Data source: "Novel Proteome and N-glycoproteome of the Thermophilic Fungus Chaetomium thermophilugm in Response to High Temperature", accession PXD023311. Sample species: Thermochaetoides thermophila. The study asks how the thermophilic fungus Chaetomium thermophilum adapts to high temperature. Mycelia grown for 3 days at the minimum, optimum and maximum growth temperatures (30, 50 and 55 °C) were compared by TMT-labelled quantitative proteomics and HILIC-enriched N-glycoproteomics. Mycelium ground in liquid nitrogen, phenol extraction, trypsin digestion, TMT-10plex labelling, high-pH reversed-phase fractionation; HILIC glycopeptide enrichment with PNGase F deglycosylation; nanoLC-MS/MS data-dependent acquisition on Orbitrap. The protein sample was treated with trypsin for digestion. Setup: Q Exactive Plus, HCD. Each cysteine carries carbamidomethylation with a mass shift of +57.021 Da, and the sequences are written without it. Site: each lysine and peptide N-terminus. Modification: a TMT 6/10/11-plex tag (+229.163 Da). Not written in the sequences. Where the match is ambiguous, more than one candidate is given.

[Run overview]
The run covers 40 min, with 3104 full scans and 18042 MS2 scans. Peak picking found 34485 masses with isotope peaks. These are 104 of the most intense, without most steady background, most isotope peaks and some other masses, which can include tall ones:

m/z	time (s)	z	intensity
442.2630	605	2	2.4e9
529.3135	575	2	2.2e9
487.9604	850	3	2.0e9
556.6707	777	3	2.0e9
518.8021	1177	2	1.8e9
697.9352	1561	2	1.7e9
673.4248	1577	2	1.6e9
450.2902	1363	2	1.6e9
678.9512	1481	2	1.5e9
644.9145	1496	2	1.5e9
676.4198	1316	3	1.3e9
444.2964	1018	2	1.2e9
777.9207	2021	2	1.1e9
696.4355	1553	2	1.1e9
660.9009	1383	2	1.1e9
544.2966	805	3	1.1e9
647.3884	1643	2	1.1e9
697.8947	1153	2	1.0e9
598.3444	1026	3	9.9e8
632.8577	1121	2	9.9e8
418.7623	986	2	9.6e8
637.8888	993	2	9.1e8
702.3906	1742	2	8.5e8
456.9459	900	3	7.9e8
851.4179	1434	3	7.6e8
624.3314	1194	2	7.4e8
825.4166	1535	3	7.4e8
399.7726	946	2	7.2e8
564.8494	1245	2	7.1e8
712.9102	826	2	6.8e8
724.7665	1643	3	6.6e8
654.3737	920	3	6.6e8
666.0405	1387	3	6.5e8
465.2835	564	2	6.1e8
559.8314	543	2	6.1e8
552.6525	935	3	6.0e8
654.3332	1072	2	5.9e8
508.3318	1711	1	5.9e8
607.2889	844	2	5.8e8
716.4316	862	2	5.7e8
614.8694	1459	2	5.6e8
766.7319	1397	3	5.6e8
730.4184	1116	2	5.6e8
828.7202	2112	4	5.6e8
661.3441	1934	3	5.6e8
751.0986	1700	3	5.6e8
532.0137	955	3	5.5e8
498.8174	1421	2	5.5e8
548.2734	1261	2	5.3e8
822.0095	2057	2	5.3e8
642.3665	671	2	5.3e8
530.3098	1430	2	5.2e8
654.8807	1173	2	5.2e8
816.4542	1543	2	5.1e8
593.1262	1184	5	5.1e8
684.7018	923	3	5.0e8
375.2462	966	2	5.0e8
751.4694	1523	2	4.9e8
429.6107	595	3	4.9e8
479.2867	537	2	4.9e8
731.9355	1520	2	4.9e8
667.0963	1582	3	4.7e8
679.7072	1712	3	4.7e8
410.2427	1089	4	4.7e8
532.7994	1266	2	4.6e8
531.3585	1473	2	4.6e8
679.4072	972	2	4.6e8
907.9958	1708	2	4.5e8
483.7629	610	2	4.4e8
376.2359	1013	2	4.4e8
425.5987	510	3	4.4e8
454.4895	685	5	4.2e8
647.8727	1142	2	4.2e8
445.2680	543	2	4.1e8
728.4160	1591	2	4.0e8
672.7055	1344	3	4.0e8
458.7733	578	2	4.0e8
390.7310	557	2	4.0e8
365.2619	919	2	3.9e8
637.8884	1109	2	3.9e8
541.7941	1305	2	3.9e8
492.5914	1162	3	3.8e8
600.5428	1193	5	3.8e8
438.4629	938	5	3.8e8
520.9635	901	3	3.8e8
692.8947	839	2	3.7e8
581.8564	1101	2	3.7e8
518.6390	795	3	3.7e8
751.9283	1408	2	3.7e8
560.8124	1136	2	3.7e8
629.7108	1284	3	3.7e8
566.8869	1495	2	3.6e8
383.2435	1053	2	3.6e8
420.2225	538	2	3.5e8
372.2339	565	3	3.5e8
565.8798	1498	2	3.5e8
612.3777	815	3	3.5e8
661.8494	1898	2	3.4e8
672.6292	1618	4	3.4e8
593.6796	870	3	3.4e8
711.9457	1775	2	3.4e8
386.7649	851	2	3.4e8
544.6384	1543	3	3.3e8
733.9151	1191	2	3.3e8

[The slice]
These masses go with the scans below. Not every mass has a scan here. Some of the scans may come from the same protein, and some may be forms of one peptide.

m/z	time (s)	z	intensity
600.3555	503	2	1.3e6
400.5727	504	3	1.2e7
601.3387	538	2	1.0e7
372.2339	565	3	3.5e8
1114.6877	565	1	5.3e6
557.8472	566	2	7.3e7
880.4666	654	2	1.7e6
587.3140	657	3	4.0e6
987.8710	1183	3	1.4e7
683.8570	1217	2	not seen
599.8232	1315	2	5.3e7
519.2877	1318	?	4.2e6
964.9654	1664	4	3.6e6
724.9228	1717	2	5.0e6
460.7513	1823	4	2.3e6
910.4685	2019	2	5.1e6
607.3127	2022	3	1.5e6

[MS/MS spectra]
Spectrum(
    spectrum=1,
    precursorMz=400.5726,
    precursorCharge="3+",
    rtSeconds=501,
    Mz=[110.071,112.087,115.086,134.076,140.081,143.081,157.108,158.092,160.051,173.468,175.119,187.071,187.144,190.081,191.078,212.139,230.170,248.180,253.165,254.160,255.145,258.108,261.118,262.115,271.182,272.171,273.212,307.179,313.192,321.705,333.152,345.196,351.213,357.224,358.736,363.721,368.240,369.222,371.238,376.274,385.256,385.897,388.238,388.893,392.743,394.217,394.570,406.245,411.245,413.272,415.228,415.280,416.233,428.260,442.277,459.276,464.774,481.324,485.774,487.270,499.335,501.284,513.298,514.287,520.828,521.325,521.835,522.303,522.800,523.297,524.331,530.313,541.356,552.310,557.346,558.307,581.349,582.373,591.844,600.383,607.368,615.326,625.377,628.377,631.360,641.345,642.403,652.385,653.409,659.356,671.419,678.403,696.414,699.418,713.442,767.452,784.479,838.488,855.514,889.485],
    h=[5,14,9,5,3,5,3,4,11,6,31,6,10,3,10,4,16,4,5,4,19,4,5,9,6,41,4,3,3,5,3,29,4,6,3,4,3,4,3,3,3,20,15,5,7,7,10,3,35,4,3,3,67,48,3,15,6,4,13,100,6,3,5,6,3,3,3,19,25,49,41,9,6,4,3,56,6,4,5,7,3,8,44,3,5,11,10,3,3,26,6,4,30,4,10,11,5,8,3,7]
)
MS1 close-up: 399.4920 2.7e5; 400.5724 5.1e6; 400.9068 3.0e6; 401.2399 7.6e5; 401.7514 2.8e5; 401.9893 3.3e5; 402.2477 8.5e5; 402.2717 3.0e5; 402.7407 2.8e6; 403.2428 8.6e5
Peak identities:
y1 175.12
y2 272.17
y4 541.36
y4²⁺ 271.18
y5 642.40
y5²⁺ 321.71
y6 713.44
y6²⁺ 357.22
y7 784.48
y7²⁺ 392.74
y8 855.51
y8²⁺ 428.26
b1 345.20
b2 416.23
b3 487.27
b4 558.31
b5 659.36
b7²⁺ 464.77
b8²⁺ 513.30
y1-H2O 157.11
y1-NH3 158.09
y2-H2O 254.16
y2-NH3 255.15
y3-NH3 411.25
y4-NH3 524.33
y5-NH3 625.38
y5-NH3²⁺ 313.19
y6-NH3 696.41
y7-NH3 767.45
y8-NH3 838.49
b5-H2O 641.35
a2 388.24
a3 459.28
a4 530.31
a5 631.36
prec-H2O³⁺ 394.57
internal-AA-CO 115.09
internal-AA 143.08
internal-TIR 371.24
internal-ATIR 442.28
immonium R-NH3 112.09
cleaved tag 230.17
Best hit: DAAATIRPR
How sure: 99%

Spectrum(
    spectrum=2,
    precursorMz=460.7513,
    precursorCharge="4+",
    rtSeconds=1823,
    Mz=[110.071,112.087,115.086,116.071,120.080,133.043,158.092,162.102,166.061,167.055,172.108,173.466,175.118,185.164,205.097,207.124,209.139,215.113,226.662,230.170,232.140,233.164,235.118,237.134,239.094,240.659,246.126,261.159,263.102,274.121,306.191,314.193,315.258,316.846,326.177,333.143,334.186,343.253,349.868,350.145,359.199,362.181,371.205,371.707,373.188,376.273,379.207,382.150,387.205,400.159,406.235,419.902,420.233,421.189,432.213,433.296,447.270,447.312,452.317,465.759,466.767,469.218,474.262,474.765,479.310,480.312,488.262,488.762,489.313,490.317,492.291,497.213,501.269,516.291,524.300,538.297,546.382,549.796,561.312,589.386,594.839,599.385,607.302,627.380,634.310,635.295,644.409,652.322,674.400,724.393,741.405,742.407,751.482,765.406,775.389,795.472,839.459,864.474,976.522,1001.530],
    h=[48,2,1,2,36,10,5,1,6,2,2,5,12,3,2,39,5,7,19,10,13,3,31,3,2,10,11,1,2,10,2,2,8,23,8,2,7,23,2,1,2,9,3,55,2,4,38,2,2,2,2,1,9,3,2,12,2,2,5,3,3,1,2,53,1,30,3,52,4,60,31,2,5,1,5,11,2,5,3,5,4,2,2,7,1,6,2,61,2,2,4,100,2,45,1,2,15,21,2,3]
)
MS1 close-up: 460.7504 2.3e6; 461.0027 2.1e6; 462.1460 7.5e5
Peak identities:
y1 175.12
y2 232.14
y3 379.21
y4 492.29
y5 652.32
y6 765.41
y7 864.47
y8 1001.53
y8²⁺ 501.27
y9²⁺ 549.80
b1 343.25
b2 480.31
b2²⁺ 240.66
b3 627.38
b3²⁺ 314.19
b4 742.41
b4²⁺ 371.71
b5 839.46
b5²⁺ 420.23
b6 976.52
b6²⁺ 488.76
b6³⁺ 326.18
b7²⁺ 538.30
b7³⁺ 359.20
b8²⁺ 594.84
y1-NH3 158.09
y2-NH3 215.11
y3-NH3 362.18
y5-NH3 635.30
b4-H2O 724.39
a1 315.26
a2 452.32
a3 599.39
internal-FG 205.10
internal-PH-CO 207.12
internal-HV-CO 209.14
internal-LF-CO 233.16
internal-PH 235.12
internal-HV 237.13
internal-LC-CO 246.13
internal-LF 261.16
internal-FD 263.10
internal-LC 274.12
internal-PHV 334.19
internal-DPH 350.15
internal-VLC 373.19
internal-LCL 387.21
internal-HFD 400.16
internal-CLF 421.19
internal-PHVL 447.27
internal-HFDP 497.21
internal-PHVLC 607.30
immonium H 110.07
immonium R-NH3 112.09
immonium F 120.08
immonium C(cam) 133.04
cleaved tag 230.17
Best hit: LHFDPHVLCLFGR
How sure: 99%

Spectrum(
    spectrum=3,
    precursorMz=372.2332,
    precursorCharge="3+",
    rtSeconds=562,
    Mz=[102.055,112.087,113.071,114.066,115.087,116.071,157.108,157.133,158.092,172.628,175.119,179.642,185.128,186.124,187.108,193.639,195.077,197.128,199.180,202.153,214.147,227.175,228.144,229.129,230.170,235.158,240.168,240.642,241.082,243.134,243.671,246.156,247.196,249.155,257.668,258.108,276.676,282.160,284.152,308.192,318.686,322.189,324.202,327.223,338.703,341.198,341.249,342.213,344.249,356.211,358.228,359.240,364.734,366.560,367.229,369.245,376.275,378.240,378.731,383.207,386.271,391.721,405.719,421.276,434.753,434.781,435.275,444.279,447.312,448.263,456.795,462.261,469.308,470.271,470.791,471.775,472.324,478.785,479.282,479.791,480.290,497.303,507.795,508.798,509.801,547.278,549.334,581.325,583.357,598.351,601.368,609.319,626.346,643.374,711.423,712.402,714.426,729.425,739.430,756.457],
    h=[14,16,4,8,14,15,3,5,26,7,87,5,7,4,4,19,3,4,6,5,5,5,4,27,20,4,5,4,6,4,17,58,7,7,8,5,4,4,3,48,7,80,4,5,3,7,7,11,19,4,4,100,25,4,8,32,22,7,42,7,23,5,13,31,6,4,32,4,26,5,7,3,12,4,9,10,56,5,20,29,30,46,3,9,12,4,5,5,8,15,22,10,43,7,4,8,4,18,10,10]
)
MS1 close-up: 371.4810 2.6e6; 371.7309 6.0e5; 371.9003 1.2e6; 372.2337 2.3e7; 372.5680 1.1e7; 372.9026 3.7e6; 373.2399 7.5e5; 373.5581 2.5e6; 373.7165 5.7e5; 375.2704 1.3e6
Peak identities:
y1 175.12
y2 246.16
y3 359.24
y4 472.32
y5 601.37
y6 729.43
b1 386.27
b1²⁺ 193.64
b2²⁺ 257.67
b3 643.37
b3²⁺ 322.19
b4 756.46
b4²⁺ 378.73
b5²⁺ 435.28
b6²⁺ 470.79
y1-H2O 157.11
y1-NH3 158.09
y2-H2O 228.14
y2-NH3 229.13
y3-NH3 342.21
y5-H2O 583.36
y6-NH3 712.40
y6-H2O²⁺ 356.21
b2-NH3 497.30
b2-NH3²⁺ 249.16
b3-NH3 626.35
b4-NH3 739.43
prec-NH3³⁺ 366.56
internal-LA-CO 157.13
internal-LA 185.13
internal-LL-CO 199.18
internal-LL 227.18
internal-EL 243.13
internal-QE 258.11
immonium E 102.06
immonium R-NH3 112.09
cleaved tag 230.17
Best hit: RQELLAR
How sure: 99%

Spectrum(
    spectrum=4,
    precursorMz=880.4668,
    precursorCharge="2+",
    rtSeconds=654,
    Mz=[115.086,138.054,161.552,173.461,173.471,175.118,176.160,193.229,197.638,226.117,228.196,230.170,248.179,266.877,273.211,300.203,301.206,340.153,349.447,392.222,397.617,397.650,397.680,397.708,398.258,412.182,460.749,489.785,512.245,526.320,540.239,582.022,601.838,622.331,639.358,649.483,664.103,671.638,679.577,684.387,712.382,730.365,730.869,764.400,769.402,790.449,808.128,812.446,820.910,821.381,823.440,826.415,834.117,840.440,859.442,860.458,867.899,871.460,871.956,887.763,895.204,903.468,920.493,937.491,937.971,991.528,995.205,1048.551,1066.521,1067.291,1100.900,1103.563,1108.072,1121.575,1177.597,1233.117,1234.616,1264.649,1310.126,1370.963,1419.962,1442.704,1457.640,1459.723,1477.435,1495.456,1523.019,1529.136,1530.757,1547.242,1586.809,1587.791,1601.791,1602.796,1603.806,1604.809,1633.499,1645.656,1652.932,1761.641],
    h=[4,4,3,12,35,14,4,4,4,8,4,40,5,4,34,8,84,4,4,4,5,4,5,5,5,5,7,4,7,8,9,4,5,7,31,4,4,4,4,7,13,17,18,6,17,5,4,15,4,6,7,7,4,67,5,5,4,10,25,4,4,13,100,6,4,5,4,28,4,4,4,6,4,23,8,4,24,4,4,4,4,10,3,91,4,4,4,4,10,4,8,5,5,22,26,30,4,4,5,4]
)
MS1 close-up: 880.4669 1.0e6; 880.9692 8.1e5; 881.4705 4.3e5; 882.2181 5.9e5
Peak identities:
y1 175.12
y6 639.36
y8 823.44
y9 920.49
y9²⁺ 460.75
y10 991.53
y11 1048.55
y12 1177.60
y13 1234.62
y15 1459.72
y15²⁺ 730.37
b1 301.21
b2 398.26
b3 526.32
b5 712.38
b6 769.40
b7 840.44
b8 937.49
b10 1121.58
y6-NH3 622.33
y9-NH3 903.47
y15-NH3 1442.70
b10-H2O 1103.56
a1 273.21
a5 684.39
a7 812.45
prec-H2O²⁺ 871.46
prec-NH3²⁺ 871.96
internal-PQ 226.12
internal-PQGE 412.18
internal-PQGEGA 540.24
cleaved tag 230.17
y15²⁺ M+1 730.87
Best hit: APQGEGAPPSPGPVNR
How sure: 99%

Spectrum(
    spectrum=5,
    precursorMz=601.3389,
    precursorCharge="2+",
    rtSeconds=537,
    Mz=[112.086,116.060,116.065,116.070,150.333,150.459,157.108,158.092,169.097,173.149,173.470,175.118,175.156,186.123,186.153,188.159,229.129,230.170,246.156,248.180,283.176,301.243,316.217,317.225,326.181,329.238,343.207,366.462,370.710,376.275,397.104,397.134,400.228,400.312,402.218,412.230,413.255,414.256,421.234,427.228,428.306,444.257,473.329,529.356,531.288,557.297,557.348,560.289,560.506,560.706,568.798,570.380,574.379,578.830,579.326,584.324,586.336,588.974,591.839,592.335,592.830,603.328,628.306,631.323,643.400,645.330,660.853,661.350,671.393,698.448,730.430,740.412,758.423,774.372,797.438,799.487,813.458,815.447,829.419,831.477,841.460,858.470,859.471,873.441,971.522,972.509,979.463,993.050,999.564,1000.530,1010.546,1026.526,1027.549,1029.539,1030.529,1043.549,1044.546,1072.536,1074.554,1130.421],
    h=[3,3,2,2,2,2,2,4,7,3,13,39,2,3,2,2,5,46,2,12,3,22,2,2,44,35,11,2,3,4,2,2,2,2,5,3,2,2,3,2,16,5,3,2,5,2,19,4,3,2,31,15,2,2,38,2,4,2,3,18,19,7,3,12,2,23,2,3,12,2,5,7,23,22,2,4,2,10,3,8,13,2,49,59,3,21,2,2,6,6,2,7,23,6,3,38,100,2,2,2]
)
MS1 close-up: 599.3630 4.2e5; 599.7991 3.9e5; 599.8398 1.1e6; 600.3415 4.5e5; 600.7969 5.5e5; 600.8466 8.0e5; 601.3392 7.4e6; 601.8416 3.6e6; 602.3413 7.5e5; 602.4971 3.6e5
Peak identities:
y1 175.12
y2 246.16
y3 343.21
y4 444.26
y5 531.29
y6 645.33
y7 774.37
y8 873.44
b1 329.24
b2 428.31
b3 557.35
b4 671.39
b5 758.42
b6 859.47
y1-H2O 157.11
y1-NH3 158.09
y2-NH3 229.13
y3-NH3 326.18
y4-NH3 427.23
y6-NH3 628.31
b5-H2O 740.41
b6-H2O 841.46
a1 301.24
a2 400.31
a3 529.36
a4 643.40
a5 730.43
a6 831.48
prec-H2O²⁺ 592.34
prec-NH3²⁺ 592.83
internal-PA 169.10
immonium R-NH3 112.09
cleaved tag 230.17
Best hit: VVENSTPAR
How sure: 99%

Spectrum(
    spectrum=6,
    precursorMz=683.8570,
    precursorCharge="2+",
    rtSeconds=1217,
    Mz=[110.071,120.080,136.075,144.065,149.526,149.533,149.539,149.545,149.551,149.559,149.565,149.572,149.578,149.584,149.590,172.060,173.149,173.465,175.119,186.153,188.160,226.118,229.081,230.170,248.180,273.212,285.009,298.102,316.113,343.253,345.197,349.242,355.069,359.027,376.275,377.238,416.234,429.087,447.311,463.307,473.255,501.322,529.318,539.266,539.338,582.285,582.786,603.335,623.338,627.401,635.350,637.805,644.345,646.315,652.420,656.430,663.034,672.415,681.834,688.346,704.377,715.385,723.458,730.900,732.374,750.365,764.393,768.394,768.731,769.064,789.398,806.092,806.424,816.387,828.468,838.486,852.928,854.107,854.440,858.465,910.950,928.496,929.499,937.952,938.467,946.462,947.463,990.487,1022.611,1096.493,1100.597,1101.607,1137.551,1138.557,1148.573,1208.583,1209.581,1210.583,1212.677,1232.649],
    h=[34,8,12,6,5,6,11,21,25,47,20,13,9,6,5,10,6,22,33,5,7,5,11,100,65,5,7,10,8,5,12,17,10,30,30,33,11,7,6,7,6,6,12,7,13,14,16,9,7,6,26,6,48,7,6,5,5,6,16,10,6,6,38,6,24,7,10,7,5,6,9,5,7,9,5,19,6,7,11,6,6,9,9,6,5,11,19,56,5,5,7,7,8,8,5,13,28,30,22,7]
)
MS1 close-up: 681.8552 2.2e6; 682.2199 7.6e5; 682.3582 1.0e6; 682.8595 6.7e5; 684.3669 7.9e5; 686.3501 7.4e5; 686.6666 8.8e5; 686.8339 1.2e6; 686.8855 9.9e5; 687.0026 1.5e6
Peak identities:
y1 175.12
y5 635.35
y6 764.39
y8 990.49
b1 377.24
b3 603.34
b4 732.37
b6 928.50
a1 349.24
a4 704.38
immonium F 120.08
immonium Y 136.08
cleaved tag 230.17
b6 M+1 929.50
Best hit: FPEEPVYTR
How sure: 40%

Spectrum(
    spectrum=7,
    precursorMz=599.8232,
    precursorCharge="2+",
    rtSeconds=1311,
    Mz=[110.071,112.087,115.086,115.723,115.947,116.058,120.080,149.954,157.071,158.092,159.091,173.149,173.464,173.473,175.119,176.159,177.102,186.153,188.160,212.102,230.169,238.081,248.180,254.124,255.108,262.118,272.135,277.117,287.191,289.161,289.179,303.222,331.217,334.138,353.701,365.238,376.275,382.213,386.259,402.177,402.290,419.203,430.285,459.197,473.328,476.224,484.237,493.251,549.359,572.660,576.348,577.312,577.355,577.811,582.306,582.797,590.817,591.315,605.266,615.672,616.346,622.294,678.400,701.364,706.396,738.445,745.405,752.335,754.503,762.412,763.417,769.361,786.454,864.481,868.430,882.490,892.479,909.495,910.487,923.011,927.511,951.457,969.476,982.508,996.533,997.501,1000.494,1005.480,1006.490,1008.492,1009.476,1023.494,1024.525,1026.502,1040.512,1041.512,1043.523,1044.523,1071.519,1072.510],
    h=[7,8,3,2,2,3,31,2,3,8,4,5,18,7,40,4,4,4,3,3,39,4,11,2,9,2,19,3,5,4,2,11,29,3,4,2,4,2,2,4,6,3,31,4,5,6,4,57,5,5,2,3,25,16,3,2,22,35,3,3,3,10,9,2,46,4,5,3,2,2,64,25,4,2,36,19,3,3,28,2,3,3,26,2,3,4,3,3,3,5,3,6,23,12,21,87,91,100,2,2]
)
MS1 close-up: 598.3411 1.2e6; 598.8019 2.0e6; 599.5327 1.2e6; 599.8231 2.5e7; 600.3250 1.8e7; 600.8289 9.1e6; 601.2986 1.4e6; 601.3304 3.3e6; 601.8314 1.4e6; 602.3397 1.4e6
Peak identities:
y1 175.12
y2 289.16
y4 493.25
y5 622.29
y6 769.36
y7 868.43
b1 331.22
b2 430.29
b3 577.36
b4 706.40
b5 763.42
b6 910.49
b7 1024.53
y1-NH3 158.09
y2-NH3 272.14
y3-NH3 419.20
y4-NH3 476.22
y5-NH3 605.27
y6-NH3 752.34
b5-H2O 745.41
b6-H2O 892.48
a1 303.22
a2 402.29
a3 549.36
a4 678.40
a6 882.49
a7 996.53
prec-H2O²⁺ 590.82
prec-NH3²⁺ 591.32
internal-FN 262.12
internal-FE 277.12
internal-FEG 334.14
immonium R-NH3 112.09
immonium F 120.08
cleaved tag 230.17
Best hit: TVFEGFNR
How sure: 99%

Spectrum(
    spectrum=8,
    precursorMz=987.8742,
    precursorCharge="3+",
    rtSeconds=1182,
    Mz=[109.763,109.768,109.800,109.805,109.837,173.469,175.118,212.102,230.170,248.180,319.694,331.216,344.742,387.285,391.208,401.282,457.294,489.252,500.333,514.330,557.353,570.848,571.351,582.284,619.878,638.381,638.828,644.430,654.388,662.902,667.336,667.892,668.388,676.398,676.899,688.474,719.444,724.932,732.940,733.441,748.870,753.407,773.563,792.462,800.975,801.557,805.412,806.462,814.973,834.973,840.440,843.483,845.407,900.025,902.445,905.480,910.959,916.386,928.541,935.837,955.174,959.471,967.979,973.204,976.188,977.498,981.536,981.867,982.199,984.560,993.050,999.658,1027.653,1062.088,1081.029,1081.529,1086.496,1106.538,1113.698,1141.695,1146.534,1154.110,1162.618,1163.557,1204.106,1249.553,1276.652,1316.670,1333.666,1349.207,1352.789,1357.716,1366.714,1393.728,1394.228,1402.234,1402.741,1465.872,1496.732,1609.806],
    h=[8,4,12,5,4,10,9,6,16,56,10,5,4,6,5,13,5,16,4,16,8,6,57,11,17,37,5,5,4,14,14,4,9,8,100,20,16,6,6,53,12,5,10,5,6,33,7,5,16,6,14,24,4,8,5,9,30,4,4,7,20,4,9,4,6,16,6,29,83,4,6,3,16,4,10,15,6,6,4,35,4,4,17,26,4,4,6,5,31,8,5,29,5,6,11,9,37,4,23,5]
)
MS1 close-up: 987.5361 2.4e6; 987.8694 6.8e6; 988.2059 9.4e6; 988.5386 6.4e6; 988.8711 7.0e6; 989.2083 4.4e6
Peak identities: none made
Best hit: no peptide assigned

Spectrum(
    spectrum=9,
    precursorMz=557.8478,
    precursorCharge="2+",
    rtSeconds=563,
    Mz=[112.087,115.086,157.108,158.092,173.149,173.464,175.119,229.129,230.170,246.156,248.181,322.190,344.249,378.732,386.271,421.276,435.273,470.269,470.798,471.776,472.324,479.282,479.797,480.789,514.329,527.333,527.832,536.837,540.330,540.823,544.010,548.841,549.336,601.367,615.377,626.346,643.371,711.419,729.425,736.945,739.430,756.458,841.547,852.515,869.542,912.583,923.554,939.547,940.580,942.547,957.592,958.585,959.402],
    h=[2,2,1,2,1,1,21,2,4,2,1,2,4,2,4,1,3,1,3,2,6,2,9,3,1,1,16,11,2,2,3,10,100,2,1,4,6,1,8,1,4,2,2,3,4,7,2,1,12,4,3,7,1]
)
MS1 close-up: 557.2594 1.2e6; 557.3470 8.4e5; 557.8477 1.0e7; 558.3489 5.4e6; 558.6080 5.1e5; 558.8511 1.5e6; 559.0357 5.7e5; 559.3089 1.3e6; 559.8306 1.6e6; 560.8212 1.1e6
The same neutral mass as scan 3, at another charge and at about the same time. Shared peaks include that scan's b4, b4²⁺, b5²⁺, y1, y2, y4, y5 and y6.
Peak identities:
y1 175.12
y2 246.16
y4 472.32
y5 601.37
y6 729.43
b1 386.27
b2 514.33
b3 643.37
b4 756.46
b4²⁺ 378.73
b5 869.54
b5²⁺ 435.27
b6 940.58
y1-H2O 157.11
y1-NH3 158.09
y2-NH3 229.13
y6-H2O 711.42
b3-NH3 626.35
b4-NH3 739.43
b5-NH3 852.52
b6-NH3 923.55
a3 615.38
a5 841.55
a6 912.58
prec-H2O²⁺ 548.84
prec-NH3²⁺ 549.34
immonium R-NH3 112.09
cleaved tag 230.17
Best hit: RQELLAR
How sure: 99%

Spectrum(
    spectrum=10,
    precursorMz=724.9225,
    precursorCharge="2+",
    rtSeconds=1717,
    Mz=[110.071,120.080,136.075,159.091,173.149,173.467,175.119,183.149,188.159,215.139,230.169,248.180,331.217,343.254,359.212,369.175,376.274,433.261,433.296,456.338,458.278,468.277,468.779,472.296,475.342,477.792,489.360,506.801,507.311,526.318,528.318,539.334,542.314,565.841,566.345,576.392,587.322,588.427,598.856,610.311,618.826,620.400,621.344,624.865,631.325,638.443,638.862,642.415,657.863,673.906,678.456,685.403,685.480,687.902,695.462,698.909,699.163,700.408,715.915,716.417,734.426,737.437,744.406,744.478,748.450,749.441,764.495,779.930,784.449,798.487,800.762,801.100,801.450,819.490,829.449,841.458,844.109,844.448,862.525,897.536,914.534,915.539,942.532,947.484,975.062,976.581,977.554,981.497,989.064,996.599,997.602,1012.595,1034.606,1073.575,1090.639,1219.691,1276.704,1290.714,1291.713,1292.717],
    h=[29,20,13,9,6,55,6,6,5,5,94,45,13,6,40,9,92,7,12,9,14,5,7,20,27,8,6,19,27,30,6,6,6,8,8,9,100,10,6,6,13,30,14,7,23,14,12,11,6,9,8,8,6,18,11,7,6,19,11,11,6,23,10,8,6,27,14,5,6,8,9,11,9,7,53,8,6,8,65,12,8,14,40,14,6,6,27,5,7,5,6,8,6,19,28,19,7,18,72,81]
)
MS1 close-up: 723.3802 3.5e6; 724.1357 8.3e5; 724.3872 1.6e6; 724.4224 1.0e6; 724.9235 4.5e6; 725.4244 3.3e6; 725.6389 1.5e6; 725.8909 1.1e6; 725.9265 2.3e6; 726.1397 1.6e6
Peak identities:
y1 376.27
y2 507.31
y3 620.40
y4 749.44
y5 862.53
y6 977.55
y7 1090.64
b1 359.21
b2 472.30
b3 587.32
b4 700.41
b5 829.45
b6 942.53
b7 1073.58
a1 331.22
a5 801.45
a6 914.53
prec-H2O²⁺ 715.92
prec-NH3²⁺ 716.42
cleaved tag 230.17
Best hit: ELDIELMK
How sure: 99%

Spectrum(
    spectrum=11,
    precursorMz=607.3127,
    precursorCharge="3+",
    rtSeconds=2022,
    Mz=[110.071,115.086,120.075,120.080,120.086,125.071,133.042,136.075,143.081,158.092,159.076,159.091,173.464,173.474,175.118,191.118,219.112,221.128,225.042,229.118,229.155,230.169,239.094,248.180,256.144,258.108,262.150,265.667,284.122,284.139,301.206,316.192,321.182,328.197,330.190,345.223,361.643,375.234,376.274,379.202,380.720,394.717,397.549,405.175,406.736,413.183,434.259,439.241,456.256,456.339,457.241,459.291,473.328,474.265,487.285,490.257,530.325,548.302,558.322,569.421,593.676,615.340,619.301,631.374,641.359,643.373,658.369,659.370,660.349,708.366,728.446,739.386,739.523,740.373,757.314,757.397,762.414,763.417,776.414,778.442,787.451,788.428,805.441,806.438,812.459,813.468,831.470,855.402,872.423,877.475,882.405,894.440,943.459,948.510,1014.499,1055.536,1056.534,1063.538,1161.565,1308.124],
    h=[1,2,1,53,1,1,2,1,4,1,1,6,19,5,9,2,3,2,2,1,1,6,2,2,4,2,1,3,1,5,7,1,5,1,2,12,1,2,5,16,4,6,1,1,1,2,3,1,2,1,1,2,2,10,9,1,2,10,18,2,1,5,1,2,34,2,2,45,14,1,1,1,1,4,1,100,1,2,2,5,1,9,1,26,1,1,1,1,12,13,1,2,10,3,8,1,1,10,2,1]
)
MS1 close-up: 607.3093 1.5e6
Peak identities:
y1 175.12
y3 345.22
y4 474.27
y5 660.35
y6 757.40
y6²⁺ 379.20
y7 872.42
y8 943.46
y9 1014.50
y10 1161.57
b1 301.21
b2 487.29
b3 558.32
b4 659.37
b5 806.44
b6 877.48
b7 948.51
b8 1063.54
y1-NH3 158.09
y3-NH3 328.20
y4-H2O 456.26
y4-NH3 457.24
y6-H2O 739.39
y6-NH3 740.37
y7-NH3 855.40
b4-H2O 641.36
b5-H2O 788.43
a2 459.29
a3 530.33
a4 631.37
a5 778.44
internal-AA-CO 115.09
internal-AA 143.08
internal-FA-CO 191.12
internal-FA 219.11
internal-PW-CO 256.14
internal-AAD 258.11
internal-ADP 284.12
internal-PW 284.14
internal-FAAD 405.18
internal-PWE 413.18
immonium F 120.08
immonium W 159.09
cleaved tag 230.17
Best hit: AWATFAADPWEGLR
How sure: 99%

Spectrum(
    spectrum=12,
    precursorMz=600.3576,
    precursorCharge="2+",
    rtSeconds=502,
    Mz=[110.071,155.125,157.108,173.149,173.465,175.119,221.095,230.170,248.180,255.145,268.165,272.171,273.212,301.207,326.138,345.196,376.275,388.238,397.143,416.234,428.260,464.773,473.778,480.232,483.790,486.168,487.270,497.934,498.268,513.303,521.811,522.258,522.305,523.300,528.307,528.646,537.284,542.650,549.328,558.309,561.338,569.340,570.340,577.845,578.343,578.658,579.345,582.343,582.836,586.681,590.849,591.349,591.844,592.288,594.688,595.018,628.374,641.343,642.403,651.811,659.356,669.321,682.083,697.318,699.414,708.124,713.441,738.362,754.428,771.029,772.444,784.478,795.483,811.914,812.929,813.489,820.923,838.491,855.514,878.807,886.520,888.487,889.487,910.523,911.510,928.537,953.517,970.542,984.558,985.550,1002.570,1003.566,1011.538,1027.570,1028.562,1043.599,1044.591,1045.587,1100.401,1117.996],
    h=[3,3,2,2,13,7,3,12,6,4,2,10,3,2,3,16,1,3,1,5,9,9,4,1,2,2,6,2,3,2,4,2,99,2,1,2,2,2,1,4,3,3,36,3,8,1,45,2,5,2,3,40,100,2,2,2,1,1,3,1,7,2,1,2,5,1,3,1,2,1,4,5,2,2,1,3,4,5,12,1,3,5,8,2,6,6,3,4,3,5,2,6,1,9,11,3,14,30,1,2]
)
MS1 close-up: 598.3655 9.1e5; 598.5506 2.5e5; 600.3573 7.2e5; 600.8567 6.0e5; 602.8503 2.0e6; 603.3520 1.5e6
The same neutral mass as scan 1, at another charge and at about the same time. Recurring here: scan 1's b8²⁺, y1, y2, y5, y6, y7, y8 and y8²⁺.
Peak identities:
y1 175.12
y2 272.17
y5 642.40
y6 713.44
y7 784.48
y8 855.51
y8²⁺ 428.26
b1 345.20
b2 416.23
b3 487.27
b4 558.31
b5 659.36
b6 772.44
b7 928.54
b7²⁺ 464.77
b8²⁺ 513.30
y1-H2O 157.11
y2-NH3 255.15
y8-NH3 838.49
b5-H2O 641.34
b6-H2O 754.43
b7-H2O 910.52
b7-NH3 911.51
a2 388.24
prec-H2O²⁺ 591.35
prec-NH3²⁺ 591.84
cleaved tag 230.17
Best hit: DAAATIRPR
How sure: 99%

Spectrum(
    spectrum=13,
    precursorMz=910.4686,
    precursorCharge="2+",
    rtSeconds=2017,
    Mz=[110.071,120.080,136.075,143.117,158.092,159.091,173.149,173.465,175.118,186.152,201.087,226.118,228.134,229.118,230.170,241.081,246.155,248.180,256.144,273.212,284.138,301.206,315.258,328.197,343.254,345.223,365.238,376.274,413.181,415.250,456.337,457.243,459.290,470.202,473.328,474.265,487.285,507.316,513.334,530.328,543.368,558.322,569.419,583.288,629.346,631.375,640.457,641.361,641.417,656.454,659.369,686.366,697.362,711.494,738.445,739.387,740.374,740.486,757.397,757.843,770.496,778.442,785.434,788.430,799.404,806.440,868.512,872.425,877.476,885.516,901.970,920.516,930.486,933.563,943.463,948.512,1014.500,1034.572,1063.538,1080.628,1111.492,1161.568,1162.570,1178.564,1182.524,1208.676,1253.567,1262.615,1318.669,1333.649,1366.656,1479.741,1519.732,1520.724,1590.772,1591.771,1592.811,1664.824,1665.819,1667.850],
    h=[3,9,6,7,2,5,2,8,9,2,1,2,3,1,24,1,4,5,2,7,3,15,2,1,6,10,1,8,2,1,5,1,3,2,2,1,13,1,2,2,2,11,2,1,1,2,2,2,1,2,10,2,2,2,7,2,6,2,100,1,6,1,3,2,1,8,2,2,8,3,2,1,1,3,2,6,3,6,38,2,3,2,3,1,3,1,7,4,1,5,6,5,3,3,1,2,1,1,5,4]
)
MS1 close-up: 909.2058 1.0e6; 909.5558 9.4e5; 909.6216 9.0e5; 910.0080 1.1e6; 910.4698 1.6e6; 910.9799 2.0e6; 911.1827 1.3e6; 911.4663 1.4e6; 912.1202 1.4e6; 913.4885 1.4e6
Same neutral mass as scan 11, in a different charge state and at about the same time. Shared peaks include that scan's y1, y3, y4, y6, y7, y8, y9 and y10.
Peak identities:
y1 175.12
y3 345.22
y4 474.27
y6 757.40
y7 872.43
y8 943.46
y9 1014.50
y10 1161.57
y11 1262.62
y12 1333.65
y13 1519.73
b1 301.21
b2 487.29
b3 558.32
b4 659.37
b5 806.44
b6 877.48
b7 948.51
b8 1063.54
y1-NH3 158.09
y3-NH3 328.20
y4-NH3 457.24
y6-H2O 739.39
y6-NH3 740.37
b4-H2O 641.36
b5-H2O 788.43
a1 273.21
a2 459.29
a3 530.33
a4 631.38
a5 778.44
a7 920.52
internal-PW-CO 256.14
internal-PW 284.14
internal-PWE 413.18
internal-ADPW 470.20
internal-PWEGL 583.29
immonium F 120.08
immonium W 159.09
cleaved tag 230.17
y13 M+1 1520.72
Best hit: AWATFAADPWEGLR
How sure: 99%

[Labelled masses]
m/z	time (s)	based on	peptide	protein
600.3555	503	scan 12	DAAATIRPR	Carboxylic ester hydrolase (G0S3Z0)
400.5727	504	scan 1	DAAATIRPR	Carboxylic ester hydrolase (G0S3Z0)
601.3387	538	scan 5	VVENSTPAR	Mating factor A secretion protein STE6-like protein (G0S4D2)
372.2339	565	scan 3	RQELLAR	Septin-type G domain-containing protein (G0S0R8)
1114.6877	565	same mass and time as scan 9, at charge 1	RQELLAR	Septin-type G domain-containing protein (G0S0R8)
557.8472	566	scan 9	RQELLAR	Septin-type G domain-containing protein (G0S0R8)
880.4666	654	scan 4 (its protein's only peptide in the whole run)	APQGEGAPPSPGPVNR	Calcium channel YVC1-like C-terminal transmembrane domain-containing protein (G0S7D3) (rests on one peptide)
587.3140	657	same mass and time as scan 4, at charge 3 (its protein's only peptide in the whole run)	APQGEGAPPSPGPVNR	Calcium channel YVC1-like C-terminal transmembrane domain-containing protein (G0S7D3) (rests on one peptide)
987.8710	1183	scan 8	unknown	-
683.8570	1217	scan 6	FPEEPVYTR (only a guess)	Mating factor A secretion protein STE6-like protein (G0S4D2), if the peptide is right
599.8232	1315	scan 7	TVFEGFNR	Putative heat shock protein (G0RZX9)
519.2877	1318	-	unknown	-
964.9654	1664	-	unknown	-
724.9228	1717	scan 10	ELDIELMK	Septin-type G domain-containing protein (G0S0R8)
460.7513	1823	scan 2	LHFDPHVLCLFGR	Mating factor A secretion protein STE6-like protein (G0S4D2)
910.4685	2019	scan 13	AWATFAADPWEGLR	Carboxylic ester hydrolase (G0S3Z0)
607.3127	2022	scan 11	AWATFAADPWEGLR	Carboxylic ester hydrolase (G0S3Z0)

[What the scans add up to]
- Scans 1, 11, 12 and 13: 2 peptides of Carboxylic ester hydrolase (CTHT_0021930, G0S3Z0, Chaetomium thermophilum). These scans cover residues 368-376 and 525-538 of its 590 residues.
- Scans 2 and 5: 2 peptides of Mating factor A secretion protein STE6-like protein (CTHT_0039760, G0S4D2, Chaetomium thermophilum). These scans cover residues 28-36 and 305-317 of its 1809 residues. Scan 6 may belong here too.
- Scans 3, 9 and 10: 2 peptides of Septin-type G domain-containing protein (CTHT_0011000, G0S0R8, Chaetomium thermophilum). These scans cover residues 148-155 and 344-350 of its 397 residues.